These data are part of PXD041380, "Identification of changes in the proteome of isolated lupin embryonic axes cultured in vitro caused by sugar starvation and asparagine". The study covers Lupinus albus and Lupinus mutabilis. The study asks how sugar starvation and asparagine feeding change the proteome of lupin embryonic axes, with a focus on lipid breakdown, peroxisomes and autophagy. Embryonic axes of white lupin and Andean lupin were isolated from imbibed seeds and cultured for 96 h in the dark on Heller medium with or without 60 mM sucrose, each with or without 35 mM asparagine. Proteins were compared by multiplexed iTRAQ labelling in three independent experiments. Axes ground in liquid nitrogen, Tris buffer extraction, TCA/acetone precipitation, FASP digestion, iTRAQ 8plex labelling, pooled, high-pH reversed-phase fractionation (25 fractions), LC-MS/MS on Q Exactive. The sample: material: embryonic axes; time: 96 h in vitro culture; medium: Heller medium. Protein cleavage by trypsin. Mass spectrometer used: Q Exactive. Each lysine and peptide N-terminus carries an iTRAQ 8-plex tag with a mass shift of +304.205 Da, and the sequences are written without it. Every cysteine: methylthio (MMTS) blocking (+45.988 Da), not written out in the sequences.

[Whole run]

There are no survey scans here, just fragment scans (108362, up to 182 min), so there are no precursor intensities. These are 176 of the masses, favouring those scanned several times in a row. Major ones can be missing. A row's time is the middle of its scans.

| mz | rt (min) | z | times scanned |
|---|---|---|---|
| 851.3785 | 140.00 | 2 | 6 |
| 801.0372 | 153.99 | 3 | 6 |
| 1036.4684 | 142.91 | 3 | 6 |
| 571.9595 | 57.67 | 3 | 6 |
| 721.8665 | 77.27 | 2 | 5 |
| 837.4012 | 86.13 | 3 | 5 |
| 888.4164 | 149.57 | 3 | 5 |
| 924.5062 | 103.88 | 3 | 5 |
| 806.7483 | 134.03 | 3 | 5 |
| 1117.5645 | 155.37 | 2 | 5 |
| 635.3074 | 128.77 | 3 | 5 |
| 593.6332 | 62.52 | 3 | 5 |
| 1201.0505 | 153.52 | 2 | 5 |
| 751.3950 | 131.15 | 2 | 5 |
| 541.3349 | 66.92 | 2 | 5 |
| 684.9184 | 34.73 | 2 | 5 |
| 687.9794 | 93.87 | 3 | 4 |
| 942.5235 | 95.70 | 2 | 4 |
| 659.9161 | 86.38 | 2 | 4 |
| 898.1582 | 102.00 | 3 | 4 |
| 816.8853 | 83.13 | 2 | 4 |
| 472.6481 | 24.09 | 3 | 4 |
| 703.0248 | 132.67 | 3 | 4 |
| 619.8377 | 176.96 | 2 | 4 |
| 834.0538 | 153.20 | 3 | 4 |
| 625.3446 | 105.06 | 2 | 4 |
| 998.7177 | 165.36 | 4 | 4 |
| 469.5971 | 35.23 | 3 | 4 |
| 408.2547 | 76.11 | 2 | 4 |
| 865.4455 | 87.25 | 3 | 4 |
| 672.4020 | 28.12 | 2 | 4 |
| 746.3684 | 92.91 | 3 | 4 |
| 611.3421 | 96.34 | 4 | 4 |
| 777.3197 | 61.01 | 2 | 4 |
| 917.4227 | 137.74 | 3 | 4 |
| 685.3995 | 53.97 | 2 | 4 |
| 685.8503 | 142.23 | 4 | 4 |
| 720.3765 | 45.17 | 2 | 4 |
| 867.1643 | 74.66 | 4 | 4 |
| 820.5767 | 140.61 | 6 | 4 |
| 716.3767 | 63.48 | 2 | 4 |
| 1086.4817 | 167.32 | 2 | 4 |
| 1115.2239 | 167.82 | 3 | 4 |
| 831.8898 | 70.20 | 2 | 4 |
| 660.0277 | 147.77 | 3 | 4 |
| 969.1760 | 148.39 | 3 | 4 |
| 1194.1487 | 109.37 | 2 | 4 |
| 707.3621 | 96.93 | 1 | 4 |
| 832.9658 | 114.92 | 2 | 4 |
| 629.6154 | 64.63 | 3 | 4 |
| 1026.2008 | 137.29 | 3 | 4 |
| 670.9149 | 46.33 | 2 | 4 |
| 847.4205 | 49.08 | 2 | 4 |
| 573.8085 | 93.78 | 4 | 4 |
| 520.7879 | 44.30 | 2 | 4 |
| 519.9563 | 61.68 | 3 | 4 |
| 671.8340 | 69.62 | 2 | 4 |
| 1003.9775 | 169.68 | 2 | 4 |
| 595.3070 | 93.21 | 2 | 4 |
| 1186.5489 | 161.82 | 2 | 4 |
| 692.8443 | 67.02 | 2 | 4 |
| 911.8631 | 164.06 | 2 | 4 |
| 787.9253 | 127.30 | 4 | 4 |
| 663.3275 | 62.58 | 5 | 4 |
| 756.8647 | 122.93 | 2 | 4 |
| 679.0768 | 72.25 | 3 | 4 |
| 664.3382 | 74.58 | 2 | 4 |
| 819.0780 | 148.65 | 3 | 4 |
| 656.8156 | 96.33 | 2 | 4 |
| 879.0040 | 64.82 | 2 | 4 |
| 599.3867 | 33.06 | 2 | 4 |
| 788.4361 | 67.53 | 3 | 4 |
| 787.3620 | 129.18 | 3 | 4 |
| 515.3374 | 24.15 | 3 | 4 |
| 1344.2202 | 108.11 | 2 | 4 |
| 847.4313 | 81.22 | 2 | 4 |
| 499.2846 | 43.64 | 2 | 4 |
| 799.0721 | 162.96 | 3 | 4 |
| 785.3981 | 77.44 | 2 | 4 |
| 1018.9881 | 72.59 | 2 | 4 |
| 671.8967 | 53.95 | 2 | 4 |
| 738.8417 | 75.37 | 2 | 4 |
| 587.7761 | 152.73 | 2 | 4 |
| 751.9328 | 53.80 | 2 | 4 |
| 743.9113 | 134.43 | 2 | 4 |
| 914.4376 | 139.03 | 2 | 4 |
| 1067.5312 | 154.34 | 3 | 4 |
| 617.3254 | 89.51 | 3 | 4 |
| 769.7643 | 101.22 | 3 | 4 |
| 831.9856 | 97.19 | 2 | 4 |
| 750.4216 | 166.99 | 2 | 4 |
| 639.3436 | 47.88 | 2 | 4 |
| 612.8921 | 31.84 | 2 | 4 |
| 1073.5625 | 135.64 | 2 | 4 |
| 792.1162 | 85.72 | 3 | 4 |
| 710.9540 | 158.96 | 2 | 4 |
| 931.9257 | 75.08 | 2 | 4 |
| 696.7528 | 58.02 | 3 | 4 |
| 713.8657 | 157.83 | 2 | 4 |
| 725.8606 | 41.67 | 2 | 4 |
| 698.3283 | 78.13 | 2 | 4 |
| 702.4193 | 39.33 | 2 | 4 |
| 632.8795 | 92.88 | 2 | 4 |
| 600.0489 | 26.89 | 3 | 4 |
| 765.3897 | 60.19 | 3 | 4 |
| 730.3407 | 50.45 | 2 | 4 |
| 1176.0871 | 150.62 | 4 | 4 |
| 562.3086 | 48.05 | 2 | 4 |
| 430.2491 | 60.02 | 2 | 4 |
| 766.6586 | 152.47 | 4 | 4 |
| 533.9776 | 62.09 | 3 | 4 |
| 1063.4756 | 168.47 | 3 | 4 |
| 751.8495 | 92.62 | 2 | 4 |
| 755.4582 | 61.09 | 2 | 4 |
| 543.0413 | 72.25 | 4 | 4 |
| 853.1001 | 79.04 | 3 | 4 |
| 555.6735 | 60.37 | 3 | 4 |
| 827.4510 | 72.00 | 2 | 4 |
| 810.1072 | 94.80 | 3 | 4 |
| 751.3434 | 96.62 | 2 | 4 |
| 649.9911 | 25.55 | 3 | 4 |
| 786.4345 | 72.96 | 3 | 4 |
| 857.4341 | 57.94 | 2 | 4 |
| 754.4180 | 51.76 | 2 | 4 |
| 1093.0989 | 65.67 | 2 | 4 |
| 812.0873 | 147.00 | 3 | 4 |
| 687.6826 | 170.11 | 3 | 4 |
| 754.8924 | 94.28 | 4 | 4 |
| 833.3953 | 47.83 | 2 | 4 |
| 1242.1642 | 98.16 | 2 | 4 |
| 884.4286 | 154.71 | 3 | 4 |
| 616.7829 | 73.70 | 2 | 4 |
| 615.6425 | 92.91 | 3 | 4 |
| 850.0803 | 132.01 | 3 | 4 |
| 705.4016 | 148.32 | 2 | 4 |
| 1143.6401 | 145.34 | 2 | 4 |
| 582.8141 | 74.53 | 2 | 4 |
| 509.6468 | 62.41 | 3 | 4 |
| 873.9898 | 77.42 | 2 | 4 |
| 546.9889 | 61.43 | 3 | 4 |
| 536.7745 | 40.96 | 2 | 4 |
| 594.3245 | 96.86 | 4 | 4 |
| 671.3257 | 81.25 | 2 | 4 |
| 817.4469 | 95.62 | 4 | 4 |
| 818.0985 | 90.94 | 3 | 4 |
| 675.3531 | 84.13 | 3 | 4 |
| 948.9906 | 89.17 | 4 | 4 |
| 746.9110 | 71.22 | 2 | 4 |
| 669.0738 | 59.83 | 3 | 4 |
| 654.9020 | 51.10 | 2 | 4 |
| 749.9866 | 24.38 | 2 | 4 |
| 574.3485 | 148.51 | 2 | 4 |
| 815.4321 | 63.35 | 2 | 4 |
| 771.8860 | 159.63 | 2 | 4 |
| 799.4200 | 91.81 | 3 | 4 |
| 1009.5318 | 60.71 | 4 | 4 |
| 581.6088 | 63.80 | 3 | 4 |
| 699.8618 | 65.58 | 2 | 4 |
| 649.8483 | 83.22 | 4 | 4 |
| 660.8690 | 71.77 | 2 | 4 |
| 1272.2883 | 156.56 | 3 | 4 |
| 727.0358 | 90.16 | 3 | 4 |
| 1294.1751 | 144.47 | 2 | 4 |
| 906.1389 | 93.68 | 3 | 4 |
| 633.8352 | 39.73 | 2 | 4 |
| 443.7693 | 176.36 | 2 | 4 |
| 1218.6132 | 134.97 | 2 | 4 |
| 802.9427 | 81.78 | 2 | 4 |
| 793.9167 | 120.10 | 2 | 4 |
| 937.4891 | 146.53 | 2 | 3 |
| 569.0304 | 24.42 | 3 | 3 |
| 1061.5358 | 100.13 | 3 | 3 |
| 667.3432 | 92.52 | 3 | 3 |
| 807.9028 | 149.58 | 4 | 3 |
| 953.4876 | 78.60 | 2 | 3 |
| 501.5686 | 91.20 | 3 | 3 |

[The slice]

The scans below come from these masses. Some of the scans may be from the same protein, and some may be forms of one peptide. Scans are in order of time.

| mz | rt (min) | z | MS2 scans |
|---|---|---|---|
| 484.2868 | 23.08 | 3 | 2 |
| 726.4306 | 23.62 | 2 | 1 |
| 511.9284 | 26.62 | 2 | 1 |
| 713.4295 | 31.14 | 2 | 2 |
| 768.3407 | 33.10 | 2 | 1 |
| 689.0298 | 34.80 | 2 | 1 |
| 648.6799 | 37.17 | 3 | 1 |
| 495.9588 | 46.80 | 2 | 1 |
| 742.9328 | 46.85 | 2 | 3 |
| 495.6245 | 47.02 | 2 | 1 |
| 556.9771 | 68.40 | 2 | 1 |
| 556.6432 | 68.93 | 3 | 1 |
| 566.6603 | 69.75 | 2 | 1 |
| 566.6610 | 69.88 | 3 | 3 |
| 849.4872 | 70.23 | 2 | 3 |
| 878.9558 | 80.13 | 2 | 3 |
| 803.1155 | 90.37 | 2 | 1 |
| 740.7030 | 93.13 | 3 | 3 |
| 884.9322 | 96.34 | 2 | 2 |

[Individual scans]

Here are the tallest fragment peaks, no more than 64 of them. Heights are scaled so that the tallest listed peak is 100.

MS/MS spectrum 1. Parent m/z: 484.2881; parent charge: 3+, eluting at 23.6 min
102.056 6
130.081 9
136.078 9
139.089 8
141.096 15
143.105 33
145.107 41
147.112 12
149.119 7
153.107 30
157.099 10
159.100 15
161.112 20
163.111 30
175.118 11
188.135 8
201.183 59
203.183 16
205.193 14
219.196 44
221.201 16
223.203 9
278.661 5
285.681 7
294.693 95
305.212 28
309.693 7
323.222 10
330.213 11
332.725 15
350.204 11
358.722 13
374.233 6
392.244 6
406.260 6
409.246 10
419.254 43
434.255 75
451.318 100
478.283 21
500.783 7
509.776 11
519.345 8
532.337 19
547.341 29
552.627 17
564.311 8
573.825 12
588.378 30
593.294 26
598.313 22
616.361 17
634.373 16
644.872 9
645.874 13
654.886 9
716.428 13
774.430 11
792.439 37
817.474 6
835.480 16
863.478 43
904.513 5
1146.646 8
Peak labels: y1 at 451.32, y2 at 588.38, y2 2+ at 294.69, y3 2+ at 330.21, y4 at 716.43, y4 2+ at 358.72, y5 at 817.47, y5 2+ at 409.25, y6 at 904.51, b1 at 434.26, b2 at 547.34, b3 at 634.37, b5 at 792.44, b6 at 863.48, y4-NH3 2+ at 350.20, y7-NH3 2+ at 500.78, b3-H2O at 616.36, b5-H2O at 774.43, a1 at 406.26, a2 at 519.35, a6 at 835.48, prec-H2O 3+ at 478.28, imm(E) at 102.06, intact tag at 305.21
Suggested sequence: ELSTGAHK [high]

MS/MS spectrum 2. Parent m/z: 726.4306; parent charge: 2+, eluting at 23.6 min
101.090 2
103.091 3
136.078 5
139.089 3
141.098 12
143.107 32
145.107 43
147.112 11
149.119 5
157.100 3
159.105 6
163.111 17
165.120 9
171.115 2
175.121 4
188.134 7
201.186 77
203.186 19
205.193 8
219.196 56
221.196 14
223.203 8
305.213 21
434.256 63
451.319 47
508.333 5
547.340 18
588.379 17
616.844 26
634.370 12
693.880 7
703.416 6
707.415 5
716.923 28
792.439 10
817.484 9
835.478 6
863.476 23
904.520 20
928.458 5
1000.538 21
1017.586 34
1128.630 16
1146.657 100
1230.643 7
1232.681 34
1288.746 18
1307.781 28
Peak labels: y1 at 451.32, y2 at 588.38, y5 at 817.48, y6 at 904.52, b1 at 434.26, b2 at 547.34, b3 at 634.37, b5 at 792.44, b6 at 863.48, b7 at 1000.54, a6 at 835.48, prec-H2O 2+ at 716.92, intact tag at 305.21
Suggested sequence: ELSTGAHK with an M+1 precursor [high]

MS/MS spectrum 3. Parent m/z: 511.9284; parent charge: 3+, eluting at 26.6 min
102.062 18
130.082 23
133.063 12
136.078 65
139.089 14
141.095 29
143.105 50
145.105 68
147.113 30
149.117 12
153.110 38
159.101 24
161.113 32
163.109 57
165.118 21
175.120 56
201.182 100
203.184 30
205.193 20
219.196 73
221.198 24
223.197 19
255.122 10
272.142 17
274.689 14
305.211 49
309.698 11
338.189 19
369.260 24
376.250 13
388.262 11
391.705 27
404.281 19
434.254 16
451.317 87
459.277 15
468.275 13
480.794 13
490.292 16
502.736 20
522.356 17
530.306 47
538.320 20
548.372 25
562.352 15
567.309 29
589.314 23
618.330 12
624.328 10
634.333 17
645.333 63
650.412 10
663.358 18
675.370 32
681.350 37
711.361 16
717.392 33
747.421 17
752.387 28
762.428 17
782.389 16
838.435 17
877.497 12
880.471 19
Peak labels: y1 at 175.12, y5 at 530.31, y6 at 645.33, y7 at 782.39, y7 2+ at 391.71, b2 at 567.31, b3 at 681.35, b4 at 752.39, b6 2+ at 502.74, intact tag at 305.21
Suggested sequence: FDNAHDAAVNR [high]

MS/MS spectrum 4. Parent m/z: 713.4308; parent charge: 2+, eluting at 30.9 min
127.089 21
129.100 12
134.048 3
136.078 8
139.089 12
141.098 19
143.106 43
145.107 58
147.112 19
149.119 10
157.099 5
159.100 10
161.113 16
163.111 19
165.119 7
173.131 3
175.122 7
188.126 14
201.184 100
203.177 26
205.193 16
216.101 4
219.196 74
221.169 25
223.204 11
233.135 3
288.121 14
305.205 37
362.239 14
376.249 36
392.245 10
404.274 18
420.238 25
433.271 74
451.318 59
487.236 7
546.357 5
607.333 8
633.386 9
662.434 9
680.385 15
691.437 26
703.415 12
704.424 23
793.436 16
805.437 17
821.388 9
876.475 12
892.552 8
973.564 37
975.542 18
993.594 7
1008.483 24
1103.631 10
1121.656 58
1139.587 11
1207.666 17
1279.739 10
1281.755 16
Peak labels: y1 at 451.32, y6 at 892.55, y7 at 993.59, b1 at 362.24, b2 at 433.27, b4 at 633.39, b6 at 805.44, b7 at 876.48, b8 at 975.54, prec-H2O 2+ at 704.42
Suggested sequence: GATVGDAVK [fairly high]

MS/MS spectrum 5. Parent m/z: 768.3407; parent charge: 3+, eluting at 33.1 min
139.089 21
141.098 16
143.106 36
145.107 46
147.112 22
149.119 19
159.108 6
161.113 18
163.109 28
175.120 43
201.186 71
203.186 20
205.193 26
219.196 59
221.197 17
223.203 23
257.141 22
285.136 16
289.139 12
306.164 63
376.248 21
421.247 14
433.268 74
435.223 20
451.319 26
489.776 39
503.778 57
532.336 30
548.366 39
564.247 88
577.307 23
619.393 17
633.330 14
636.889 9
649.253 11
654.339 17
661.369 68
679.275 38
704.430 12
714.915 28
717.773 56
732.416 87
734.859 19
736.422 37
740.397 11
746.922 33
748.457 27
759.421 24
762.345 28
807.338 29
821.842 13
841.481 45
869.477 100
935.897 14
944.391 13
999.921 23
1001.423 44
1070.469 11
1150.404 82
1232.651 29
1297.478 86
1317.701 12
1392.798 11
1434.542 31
Peak labels: y1 at 175.12, y2 at 306.16, y4 at 564.25, y5 at 679.28, y6 at 807.34, y7 at 944.39, y8 at 1001.42, y9 at 1150.40, y10 at 1297.48, y10 2+ at 649.25, y11 at 1434.54, y11 2+ at 717.77, b1 at 433.27, b2 at 532.34, b3 at 661.37, b4 at 732.42, b5 at 869.48, b6 2+ at 503.78, b7 2+ at 577.31, a4 at 704.43, a5 at 841.48, prec-H2O 3+ at 762.35, int. HF-CO at 257.14, int. HF at 285.14
Suggested sequence: QVEAHHFCGHQN[Deamidated]EEMR [high]

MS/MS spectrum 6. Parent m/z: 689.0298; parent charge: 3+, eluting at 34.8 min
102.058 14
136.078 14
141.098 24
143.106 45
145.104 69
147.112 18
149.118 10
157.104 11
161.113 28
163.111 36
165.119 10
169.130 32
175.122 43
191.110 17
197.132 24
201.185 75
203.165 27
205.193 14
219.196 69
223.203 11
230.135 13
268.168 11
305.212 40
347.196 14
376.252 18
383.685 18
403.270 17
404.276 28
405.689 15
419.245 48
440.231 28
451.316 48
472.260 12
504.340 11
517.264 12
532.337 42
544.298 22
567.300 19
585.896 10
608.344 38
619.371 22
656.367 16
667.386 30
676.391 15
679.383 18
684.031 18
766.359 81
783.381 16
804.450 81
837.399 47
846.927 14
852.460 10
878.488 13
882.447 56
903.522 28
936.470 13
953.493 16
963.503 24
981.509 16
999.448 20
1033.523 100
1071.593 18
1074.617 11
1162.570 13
Peak labels: y1 at 175.12, y3 at 440.23, y6 at 766.36, y6 2+ at 383.69, y7 at 837.40, y8 at 936.47, y9 at 1033.52, y9 2+ at 517.26, y10 at 1162.57, b2 at 532.34, b3 at 619.37, b4 at 676.39, b5 at 804.45, b6 at 903.52, a2 at 504.34, int. PVA at 268.17, intact tag at 305.21
Suggested sequence: NISGQVEPVAPNDQHR [high]

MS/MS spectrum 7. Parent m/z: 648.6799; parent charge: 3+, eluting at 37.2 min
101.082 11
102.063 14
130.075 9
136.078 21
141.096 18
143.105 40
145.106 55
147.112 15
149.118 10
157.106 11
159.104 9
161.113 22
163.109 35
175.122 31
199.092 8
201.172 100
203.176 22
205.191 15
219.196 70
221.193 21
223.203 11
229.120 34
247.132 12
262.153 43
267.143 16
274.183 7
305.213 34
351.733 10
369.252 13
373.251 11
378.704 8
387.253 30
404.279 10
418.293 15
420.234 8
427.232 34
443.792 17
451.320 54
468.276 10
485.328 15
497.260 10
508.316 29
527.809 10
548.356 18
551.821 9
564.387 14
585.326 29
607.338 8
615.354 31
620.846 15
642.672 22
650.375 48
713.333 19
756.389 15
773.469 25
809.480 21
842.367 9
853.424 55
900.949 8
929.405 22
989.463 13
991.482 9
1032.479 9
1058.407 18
Peak labels: y1 at 175.12, y4 at 497.26, y6 at 713.33, y7 at 842.37, y8 at 929.41, b4 2+ at 351.73, b5 2+ at 387.25, b6 2+ at 443.79, b7 2+ at 508.32, b8 2+ at 551.82, b9-H2O 2+ at 607.34, prec-H2O 3+ at 642.67, intact tag at 305.21
Suggested sequence: RGLAAIESESENAHR [high]

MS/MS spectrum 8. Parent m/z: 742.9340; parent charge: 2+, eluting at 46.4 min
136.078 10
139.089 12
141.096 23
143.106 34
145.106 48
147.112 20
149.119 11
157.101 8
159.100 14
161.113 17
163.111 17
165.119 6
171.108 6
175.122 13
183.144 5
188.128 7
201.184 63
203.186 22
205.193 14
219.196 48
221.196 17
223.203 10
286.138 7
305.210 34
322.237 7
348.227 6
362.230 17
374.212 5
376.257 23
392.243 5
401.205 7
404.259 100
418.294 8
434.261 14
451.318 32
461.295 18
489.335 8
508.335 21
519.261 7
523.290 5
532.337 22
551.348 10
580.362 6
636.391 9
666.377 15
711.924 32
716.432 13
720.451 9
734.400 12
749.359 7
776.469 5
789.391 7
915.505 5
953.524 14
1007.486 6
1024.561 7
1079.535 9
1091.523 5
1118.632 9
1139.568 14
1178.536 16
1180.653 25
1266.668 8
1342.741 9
Peak labels: y1 at 451.32, y2 at 580.36, y5 at 953.52, y6 at 1024.56, b1 at 362.23, b2 at 461.30, b3 at 532.34, b5 at 776.47, intact tag at 305.21
Suggested sequence: GVAPFEEK [fairly high]

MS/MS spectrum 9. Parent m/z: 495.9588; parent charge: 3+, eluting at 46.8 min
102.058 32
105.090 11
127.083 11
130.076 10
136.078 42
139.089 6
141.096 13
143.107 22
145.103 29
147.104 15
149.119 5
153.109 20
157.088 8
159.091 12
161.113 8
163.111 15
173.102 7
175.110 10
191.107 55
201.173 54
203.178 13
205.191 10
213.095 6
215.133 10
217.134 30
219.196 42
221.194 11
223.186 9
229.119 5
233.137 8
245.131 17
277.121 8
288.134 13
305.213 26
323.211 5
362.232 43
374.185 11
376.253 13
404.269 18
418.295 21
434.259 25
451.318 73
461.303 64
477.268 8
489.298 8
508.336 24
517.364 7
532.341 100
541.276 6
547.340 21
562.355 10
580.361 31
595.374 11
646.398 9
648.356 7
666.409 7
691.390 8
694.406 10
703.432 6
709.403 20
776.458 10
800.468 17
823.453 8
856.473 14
Peak labels: y1 at 451.32, y2 at 580.36, y3 at 709.40, y4 at 856.47, y5 2+ at 477.27, b1 at 362.23, b2 at 461.30, b3 at 532.34, b5 at 776.46, y2-H2O at 562.36, y3-H2O at 691.39, intact tag at 305.21
Suggested sequence: GVAPFEEK with an M+1 precursor [high]

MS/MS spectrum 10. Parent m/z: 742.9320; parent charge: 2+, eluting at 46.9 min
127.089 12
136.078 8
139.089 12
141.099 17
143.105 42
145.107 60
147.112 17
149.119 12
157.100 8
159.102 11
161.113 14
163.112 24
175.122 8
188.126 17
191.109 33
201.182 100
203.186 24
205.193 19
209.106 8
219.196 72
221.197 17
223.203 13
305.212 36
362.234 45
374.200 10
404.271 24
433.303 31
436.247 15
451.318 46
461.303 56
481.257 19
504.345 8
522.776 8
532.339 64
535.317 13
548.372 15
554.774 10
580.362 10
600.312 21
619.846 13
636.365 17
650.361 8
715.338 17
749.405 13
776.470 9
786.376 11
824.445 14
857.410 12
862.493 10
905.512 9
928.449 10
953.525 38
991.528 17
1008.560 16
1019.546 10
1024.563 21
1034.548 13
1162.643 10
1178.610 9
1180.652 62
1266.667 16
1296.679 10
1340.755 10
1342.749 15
The same precursor as scan 8. Shared peaks include scan 8's b1, b2, b3, y1, y2, y5 and y6.
Peak labels: y1 at 451.32, y2 at 580.36, y5 at 953.53, y6 at 1024.56, b1 at 362.23, b2 at 461.30, b3 at 532.34, b6 at 905.51, b7 at 1034.55, a3 at 504.35, intact tag at 305.21
Suggested sequence: GVAPFEEK [high]

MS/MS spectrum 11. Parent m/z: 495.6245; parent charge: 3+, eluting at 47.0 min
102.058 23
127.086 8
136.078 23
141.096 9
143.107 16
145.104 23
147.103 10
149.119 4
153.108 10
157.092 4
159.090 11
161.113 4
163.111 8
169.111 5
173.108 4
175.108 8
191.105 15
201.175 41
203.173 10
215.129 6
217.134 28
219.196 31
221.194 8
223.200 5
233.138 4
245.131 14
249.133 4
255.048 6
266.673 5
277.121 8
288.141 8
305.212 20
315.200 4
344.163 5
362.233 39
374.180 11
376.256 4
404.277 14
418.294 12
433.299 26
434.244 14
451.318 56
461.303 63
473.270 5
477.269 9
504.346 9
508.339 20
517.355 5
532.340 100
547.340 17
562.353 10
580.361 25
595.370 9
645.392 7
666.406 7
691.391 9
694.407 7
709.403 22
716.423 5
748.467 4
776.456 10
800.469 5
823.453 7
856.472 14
The same neutral mass as scan 8, in a different charge state. The peaks in common include that scan's b1, b2, b3, b5, y1 and y2.
Peak labels: y1 at 451.32, y2 at 580.36, y3 at 709.40, y4 at 856.47, y5 2+ at 477.27, b1 at 362.23, b2 at 461.30, b3 at 532.34, b5 at 776.46, y2-H2O at 562.35, y3-H2O at 691.39, a3 at 504.35, a5 at 748.47, int. PF-CO at 217.13, int. PF at 245.13, int. FE at 277.12, intact tag at 305.21
Suggested sequence: GVAPFEEK [high]

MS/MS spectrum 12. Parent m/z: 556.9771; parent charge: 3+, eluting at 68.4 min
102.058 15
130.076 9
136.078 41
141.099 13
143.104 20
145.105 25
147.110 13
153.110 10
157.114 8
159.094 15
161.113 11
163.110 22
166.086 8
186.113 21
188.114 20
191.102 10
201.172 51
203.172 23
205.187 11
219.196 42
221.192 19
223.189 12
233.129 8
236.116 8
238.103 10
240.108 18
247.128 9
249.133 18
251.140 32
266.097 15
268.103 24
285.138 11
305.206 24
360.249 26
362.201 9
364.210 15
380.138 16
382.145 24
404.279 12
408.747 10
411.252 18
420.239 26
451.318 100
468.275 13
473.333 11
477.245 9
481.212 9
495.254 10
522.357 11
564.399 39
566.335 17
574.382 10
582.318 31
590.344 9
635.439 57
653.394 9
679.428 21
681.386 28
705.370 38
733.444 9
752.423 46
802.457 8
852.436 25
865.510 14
Peak labels: y1 at 451.32, y3 at 679.43, y4 2+ at 408.75, b1 at 420.24, b3 at 590.34, b4 at 705.37, b5 at 852.44, b6 2+ at 495.25
Suggested sequence: DGIDFHLDK with an M+1 precursor [high]

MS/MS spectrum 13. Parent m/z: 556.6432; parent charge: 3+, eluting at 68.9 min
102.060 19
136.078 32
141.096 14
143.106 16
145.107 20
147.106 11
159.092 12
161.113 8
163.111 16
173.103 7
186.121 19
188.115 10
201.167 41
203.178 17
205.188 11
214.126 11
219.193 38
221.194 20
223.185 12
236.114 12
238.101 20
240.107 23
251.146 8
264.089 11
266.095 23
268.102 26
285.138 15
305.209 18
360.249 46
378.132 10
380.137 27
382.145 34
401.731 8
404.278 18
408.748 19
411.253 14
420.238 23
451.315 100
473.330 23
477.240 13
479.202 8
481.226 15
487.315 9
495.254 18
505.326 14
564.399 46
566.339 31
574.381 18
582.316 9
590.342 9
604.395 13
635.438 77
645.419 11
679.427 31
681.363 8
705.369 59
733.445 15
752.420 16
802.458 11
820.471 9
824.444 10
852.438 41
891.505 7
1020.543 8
Peak labels: y1 at 451.32, y2 at 566.34, y3 at 679.43, y4 2+ at 408.75, b1 at 420.24, b3 at 590.34, b4 at 705.37, b5 at 852.44, b6 2+ at 495.25, a5 at 824.44, intact tag at 305.21
Suggested sequence: DGIDFHLDK [high]

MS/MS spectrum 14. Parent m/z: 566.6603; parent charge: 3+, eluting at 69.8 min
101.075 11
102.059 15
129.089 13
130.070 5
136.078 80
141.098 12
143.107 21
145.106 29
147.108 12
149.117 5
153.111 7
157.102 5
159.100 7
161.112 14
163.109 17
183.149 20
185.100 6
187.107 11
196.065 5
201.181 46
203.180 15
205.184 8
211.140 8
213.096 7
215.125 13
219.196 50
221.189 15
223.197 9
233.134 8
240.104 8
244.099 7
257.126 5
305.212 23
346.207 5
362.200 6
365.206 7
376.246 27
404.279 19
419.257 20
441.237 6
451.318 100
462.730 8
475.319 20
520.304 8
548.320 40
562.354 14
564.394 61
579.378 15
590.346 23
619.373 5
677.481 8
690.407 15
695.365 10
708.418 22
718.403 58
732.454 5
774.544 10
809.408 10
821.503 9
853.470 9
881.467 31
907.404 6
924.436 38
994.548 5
Peak labels: y1 at 451.32, y2 at 564.39, y3 at 677.48, y4 at 774.54, b1 at 419.26, b3 at 695.37, b4 at 809.41, b5 at 924.44, b5-NH3 at 907.40, a2 at 520.30, intact tag at 305.21
Suggested sequence: NEFNDPILK [high]

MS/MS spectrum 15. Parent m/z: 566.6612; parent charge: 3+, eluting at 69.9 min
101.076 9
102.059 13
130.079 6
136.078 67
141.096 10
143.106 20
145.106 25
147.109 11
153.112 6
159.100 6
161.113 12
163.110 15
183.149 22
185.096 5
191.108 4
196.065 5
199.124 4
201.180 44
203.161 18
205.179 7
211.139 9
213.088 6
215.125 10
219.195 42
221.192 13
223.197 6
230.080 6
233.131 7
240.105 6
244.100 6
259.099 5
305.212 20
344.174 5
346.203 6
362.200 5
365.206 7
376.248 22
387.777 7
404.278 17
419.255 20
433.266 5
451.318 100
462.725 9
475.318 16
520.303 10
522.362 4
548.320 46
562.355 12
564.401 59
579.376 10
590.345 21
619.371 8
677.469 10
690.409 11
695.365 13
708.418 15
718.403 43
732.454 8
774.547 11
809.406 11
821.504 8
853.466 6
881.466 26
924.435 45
Same precursor as scan 14 and at about the same time. The peaks in common include that scan's b1, b3, b4, b5, y1 and y2.
Peak labels: y1 at 451.32, y2 at 564.40, b1 at 419.26, b3 at 695.37, b4 at 809.41, b5 at 924.44, a2 at 520.30, intact tag at 305.21
Suggested sequence: NEFNDPILK [high]

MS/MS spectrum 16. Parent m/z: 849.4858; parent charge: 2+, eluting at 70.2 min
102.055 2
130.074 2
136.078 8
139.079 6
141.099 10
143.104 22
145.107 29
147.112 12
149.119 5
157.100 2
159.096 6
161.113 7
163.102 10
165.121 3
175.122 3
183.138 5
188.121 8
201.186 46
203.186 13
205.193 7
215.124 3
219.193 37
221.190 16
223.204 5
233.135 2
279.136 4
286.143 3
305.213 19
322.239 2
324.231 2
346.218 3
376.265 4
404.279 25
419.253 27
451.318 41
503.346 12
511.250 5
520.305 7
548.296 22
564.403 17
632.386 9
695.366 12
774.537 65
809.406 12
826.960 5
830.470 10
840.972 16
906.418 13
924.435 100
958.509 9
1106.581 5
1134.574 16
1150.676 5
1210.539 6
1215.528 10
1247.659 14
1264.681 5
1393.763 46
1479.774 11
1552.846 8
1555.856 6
Same neutral mass as scan 14, in a different charge state and at about the same time. Recurring here: that scan's b1, b3, b4, b5, y1, y2 and y4.
Peak labels: y1 at 451.32, y2 at 564.40, y4 at 774.54, y7 at 1150.68, b1 at 419.25, b2 at 548.30, b3 at 695.37, b4 at 809.41, b5 at 924.44, b7 at 1134.57, b8 at 1247.66, b5-H2O at 906.42, a2 at 520.31, a7 at 1106.58, prec-NH3 2+ at 840.97, imm(E) at 102.06, intact tag at 305.21
Suggested sequence: NEFNDPILK [high]

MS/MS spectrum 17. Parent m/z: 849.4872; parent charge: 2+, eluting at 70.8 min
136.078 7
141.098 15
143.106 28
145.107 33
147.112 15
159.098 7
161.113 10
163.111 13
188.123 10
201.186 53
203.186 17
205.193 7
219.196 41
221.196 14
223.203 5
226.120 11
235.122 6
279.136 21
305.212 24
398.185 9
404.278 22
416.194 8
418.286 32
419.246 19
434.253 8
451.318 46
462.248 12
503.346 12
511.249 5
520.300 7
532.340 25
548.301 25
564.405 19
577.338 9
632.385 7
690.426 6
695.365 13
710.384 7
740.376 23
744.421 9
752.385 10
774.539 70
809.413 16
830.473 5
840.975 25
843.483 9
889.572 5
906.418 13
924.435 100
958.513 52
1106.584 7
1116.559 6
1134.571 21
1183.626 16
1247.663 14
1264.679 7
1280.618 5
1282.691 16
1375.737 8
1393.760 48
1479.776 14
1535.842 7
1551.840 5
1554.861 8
Same neutral mass as scan 14, at another charge. The peaks in common include that scan's b3, b4, b5, y1, y2 and y4.
Peak labels: y1 at 451.32, y2 at 564.41, y4 at 774.54, y5 at 889.57, b2 at 548.30, b3 at 695.37, b4 at 809.41, b5 at 924.44, b7 at 1134.57, b8 at 1247.66, b5-H2O at 906.42, b7-H2O at 1116.56, a2 at 520.30, a7 at 1106.58, prec-NH3 2+ at 840.98, intact tag at 305.21
Suggested sequence: NEFNDPILK [high]

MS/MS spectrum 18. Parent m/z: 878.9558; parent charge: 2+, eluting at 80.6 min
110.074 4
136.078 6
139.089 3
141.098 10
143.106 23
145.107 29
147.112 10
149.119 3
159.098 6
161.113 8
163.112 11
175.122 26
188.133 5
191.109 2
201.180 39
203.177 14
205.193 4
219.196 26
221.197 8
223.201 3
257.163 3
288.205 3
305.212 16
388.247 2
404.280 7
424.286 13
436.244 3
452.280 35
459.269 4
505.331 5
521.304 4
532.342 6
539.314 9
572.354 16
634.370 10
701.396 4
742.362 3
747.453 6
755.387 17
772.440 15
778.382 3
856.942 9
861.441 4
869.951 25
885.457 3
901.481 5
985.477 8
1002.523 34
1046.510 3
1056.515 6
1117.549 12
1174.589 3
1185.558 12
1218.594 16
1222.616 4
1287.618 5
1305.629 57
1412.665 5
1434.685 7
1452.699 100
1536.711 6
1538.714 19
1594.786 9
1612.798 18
Peak labels: y1 at 175.12, y4 at 459.27, y5 at 572.35, y6 at 701.40, y7 at 772.44, y8 at 901.48, y9 at 1002.52, y10 at 1117.55, y11 at 1218.59, y12 at 1305.63, b1 at 452.28, b2 at 539.31, b4 at 755.39, b6 at 985.48, b7 at 1056.52, b8 at 1185.56, y2-NH3 at 257.16, y12-H2O at 1287.62, b2-H2O at 521.30, a1 at 424.29, prec-H2O 2+ at 869.95, intact tag at 305.21
Suggested sequence: FSTDTEAELNAVR [high]

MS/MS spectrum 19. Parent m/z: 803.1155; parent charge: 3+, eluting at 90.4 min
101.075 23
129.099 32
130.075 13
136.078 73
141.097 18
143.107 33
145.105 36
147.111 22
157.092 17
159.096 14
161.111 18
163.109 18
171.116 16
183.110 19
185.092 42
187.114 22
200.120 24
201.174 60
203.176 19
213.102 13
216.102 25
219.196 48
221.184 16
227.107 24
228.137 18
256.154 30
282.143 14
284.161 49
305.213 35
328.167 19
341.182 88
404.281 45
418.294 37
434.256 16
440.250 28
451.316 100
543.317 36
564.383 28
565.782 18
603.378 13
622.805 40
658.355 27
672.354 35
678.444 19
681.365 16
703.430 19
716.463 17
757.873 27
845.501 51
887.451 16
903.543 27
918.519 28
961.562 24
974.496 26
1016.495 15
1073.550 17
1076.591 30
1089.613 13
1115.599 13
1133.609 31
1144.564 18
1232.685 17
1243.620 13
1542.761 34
Peak labels: y1 at 451.32, y3 at 678.44, y6 at 961.56, y7 at 1076.59, b1 at 404.28, b6 at 918.52, b8 at 1133.61, b9 at 1232.69, b8-H2O at 1115.60, intact tag at 305.21
Suggested sequence: VGQSEISQVVDGPENIK [high]

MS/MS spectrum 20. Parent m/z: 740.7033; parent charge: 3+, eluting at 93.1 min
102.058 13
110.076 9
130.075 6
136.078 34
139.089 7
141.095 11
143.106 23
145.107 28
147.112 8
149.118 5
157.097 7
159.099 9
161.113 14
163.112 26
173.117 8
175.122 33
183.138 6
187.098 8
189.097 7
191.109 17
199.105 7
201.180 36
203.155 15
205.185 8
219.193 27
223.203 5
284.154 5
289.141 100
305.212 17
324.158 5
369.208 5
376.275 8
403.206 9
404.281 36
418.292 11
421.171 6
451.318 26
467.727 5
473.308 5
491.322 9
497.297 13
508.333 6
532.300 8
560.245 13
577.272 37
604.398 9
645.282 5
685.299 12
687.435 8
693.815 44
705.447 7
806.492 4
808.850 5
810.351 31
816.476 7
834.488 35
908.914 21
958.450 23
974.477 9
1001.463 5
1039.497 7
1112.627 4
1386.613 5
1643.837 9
Peak labels: y1 at 175.12, y4 at 577.27, y4 2+ at 289.14, y10 2+ at 645.28, y11 at 1386.61, y11 2+ at 693.82, y13 2+ at 808.85, y15 2+ at 908.91, b1 at 404.28, b2 at 491.32, b3 at 604.40, b4 at 705.45, b5 at 834.49, b12 at 1643.84, y4-NH3 at 560.25, y11-NH3 2+ at 685.30, b2-H2O at 473.31, b4-H2O at 687.44, b5-H2O at 816.48, a5 at 806.49, int. EPP at 324.16, intact tag at 305.21
Suggested sequence: VSLTEPPEEEIDPCRR [high]

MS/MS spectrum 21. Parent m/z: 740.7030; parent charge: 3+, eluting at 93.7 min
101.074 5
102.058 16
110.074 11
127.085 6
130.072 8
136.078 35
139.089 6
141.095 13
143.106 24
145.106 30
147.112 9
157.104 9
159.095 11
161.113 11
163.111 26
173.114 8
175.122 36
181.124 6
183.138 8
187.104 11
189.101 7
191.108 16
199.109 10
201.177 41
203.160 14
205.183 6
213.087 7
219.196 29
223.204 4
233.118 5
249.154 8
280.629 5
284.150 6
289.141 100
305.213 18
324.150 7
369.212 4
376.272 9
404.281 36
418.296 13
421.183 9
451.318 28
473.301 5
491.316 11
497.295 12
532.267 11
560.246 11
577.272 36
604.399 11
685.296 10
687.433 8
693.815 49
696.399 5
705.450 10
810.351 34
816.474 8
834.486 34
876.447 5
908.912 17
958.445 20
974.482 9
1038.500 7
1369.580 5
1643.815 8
Same precursor as scan 20. Recurring here: that scan's b4, b5, b12, y1, y4, y4 2+, y11 2+ and y15 2+.
Peak labels: y1 at 175.12, y4 at 577.27, y4 2+ at 289.14, y11 2+ at 693.82, y15 2+ at 908.91, b1 at 404.28, b2 at 491.32, b3 at 604.40, b4 at 705.45, b5 at 834.49, b12 at 1643.82, y4-NH3 at 560.25, y4-NH3 2+ at 280.63, y11-NH3 at 1369.58, y11-NH3 2+ at 685.30, b2-H2O at 473.30, b4-H2O at 687.43, b5-H2O at 816.47, int. DP at 213.09, intact tag at 305.21
Suggested sequence: VSLTEPPEEEIDPCRR [fairly high]

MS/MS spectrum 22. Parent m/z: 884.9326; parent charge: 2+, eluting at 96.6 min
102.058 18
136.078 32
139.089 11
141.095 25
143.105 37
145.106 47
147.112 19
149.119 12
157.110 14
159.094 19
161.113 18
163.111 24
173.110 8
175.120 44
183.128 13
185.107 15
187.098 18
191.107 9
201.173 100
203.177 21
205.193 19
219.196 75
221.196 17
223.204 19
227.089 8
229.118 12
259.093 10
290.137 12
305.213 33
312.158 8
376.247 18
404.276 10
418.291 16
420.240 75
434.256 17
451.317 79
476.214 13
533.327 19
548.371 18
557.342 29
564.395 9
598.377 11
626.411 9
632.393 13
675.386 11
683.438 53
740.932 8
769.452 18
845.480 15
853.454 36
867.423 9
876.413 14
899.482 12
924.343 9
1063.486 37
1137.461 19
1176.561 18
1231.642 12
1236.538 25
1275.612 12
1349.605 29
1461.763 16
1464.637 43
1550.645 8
Peak labels: y1 at 175.12, y4 at 476.21, y8 at 924.34, y10 at 1137.46, y11 at 1236.54, y12 at 1349.61, b1 at 420.24, b2 at 533.33, b3 at 632.39, y1-H2O at 157.11, prec-NH3 2+ at 876.41, intact tag at 305.21
Suggested sequence: DIVNVVACEGEDR [medium]

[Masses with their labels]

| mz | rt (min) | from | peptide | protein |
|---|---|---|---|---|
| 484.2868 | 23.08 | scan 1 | ELSTGAHK | 4-hydroxy-3-methylbut-2-en-1-yl diphosphate synthase (ferredoxin), chloroplastic (A0A6A4QPL1) |
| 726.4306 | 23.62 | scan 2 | ELSTGAHK with an M+1 precursor | 4-hydroxy-3-methylbut-2-en-1-yl diphosphate synthase (ferredoxin), chloroplastic (A0A6A4QPL1) |
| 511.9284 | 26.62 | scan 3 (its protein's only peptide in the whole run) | FDNAHDAAVNR | WD repeat-containing protein 55 (A0A6A4PZI2) (rests on one peptide) |
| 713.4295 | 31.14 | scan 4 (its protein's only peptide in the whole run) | GATVGDAVK | Putative mitochondrial carrier domain-containing protein (A0A6A4PC53) (rests on one peptide) |
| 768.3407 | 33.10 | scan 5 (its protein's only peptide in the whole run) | QVEAHHFCGHQN[Deamidated]EEMR | Uncharacterized protein (A0AAV1YGN8) (rests on one peptide) |
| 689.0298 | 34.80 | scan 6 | NISGQVEPVAPNDQHR | Putative PH domain-containing protein (A0A6A4QLC3) |
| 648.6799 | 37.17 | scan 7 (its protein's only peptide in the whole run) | RGLAAIESESENAHR | Auxin transport protein BIG (A0A6A5LEE5) (rests on one peptide) |
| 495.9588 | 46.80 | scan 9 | GVAPFEEK with an M+1 precursor | 4-hydroxy-3-methylbut-2-en-1-yl diphosphate synthase (ferredoxin), chloroplastic (A0A6A4QPL1) |
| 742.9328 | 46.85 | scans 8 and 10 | GVAPFEEK | 4-hydroxy-3-methylbut-2-en-1-yl diphosphate synthase (ferredoxin), chloroplastic (A0A6A4QPL1) |
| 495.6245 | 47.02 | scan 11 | GVAPFEEK | 4-hydroxy-3-methylbut-2-en-1-yl diphosphate synthase (ferredoxin), chloroplastic (A0A6A4QPL1) |
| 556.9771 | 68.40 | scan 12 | DGIDFHLDK with an M+1 precursor | Putative PH domain-containing protein (A0A6A4QLC3) |
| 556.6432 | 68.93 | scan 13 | DGIDFHLDK | Putative PH domain-containing protein (A0A6A4QLC3) |
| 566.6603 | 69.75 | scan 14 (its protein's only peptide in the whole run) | NEFNDPILK | Eukaryotic translation initiation factor 3 subunit K (A0A6A4PJR2) (rests on one peptide) |
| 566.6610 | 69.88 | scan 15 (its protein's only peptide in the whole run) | NEFNDPILK | Eukaryotic translation initiation factor 3 subunit K (A0A6A4PJR2) (rests on one peptide) |
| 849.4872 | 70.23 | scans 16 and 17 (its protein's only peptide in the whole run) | NEFNDPILK | Eukaryotic translation initiation factor 3 subunit K (A0A6A4PJR2) (rests on one peptide) |
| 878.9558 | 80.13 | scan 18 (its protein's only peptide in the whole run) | FSTDTEAELNAVR | Formate--tetrahydrofolate ligase (A0A6A4QXY9) (rests on one peptide) |
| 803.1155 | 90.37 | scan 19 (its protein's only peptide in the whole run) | VGQSEISQVVDGPENIK | Putative transcription factor WD40-like family (A0A6A4QCK0) (rests on one peptide) |
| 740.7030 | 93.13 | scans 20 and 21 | VSLTEPPEEEIDPCRR | 4-hydroxy-3-methylbut-2-en-1-yl diphosphate synthase (ferredoxin), chloroplastic (A0A6A4QPL1) |
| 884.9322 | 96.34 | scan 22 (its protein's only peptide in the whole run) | DIVNVVACEGEDR (uncertain) | Putative transcription factor GRAS family (A0A6A4MVW8), if the peptide is right (rests on one peptide) |

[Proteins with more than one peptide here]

- Scans 1, 2, 8, 9, 10, 11, 20 and 21: 3 peptides of 4-hydroxy-3-methylbut-2-en-1-yl diphosphate synthase (ferredoxin), chloroplastic (Lalb_Chr03g0027311, A0A6A4QPL1, Lupinus albus). These scans cover residues 345-360, 374-381 and 504-511 of its 742 residues.
- Scans 6, 12 and 13: 2 peptides of Putative PH domain-containing protein (Lalb_Chr05g0228971, A0A6A4QLC3, Lupinus albus). These scans cover residues 26-34 and 93-108 of its 129 residues.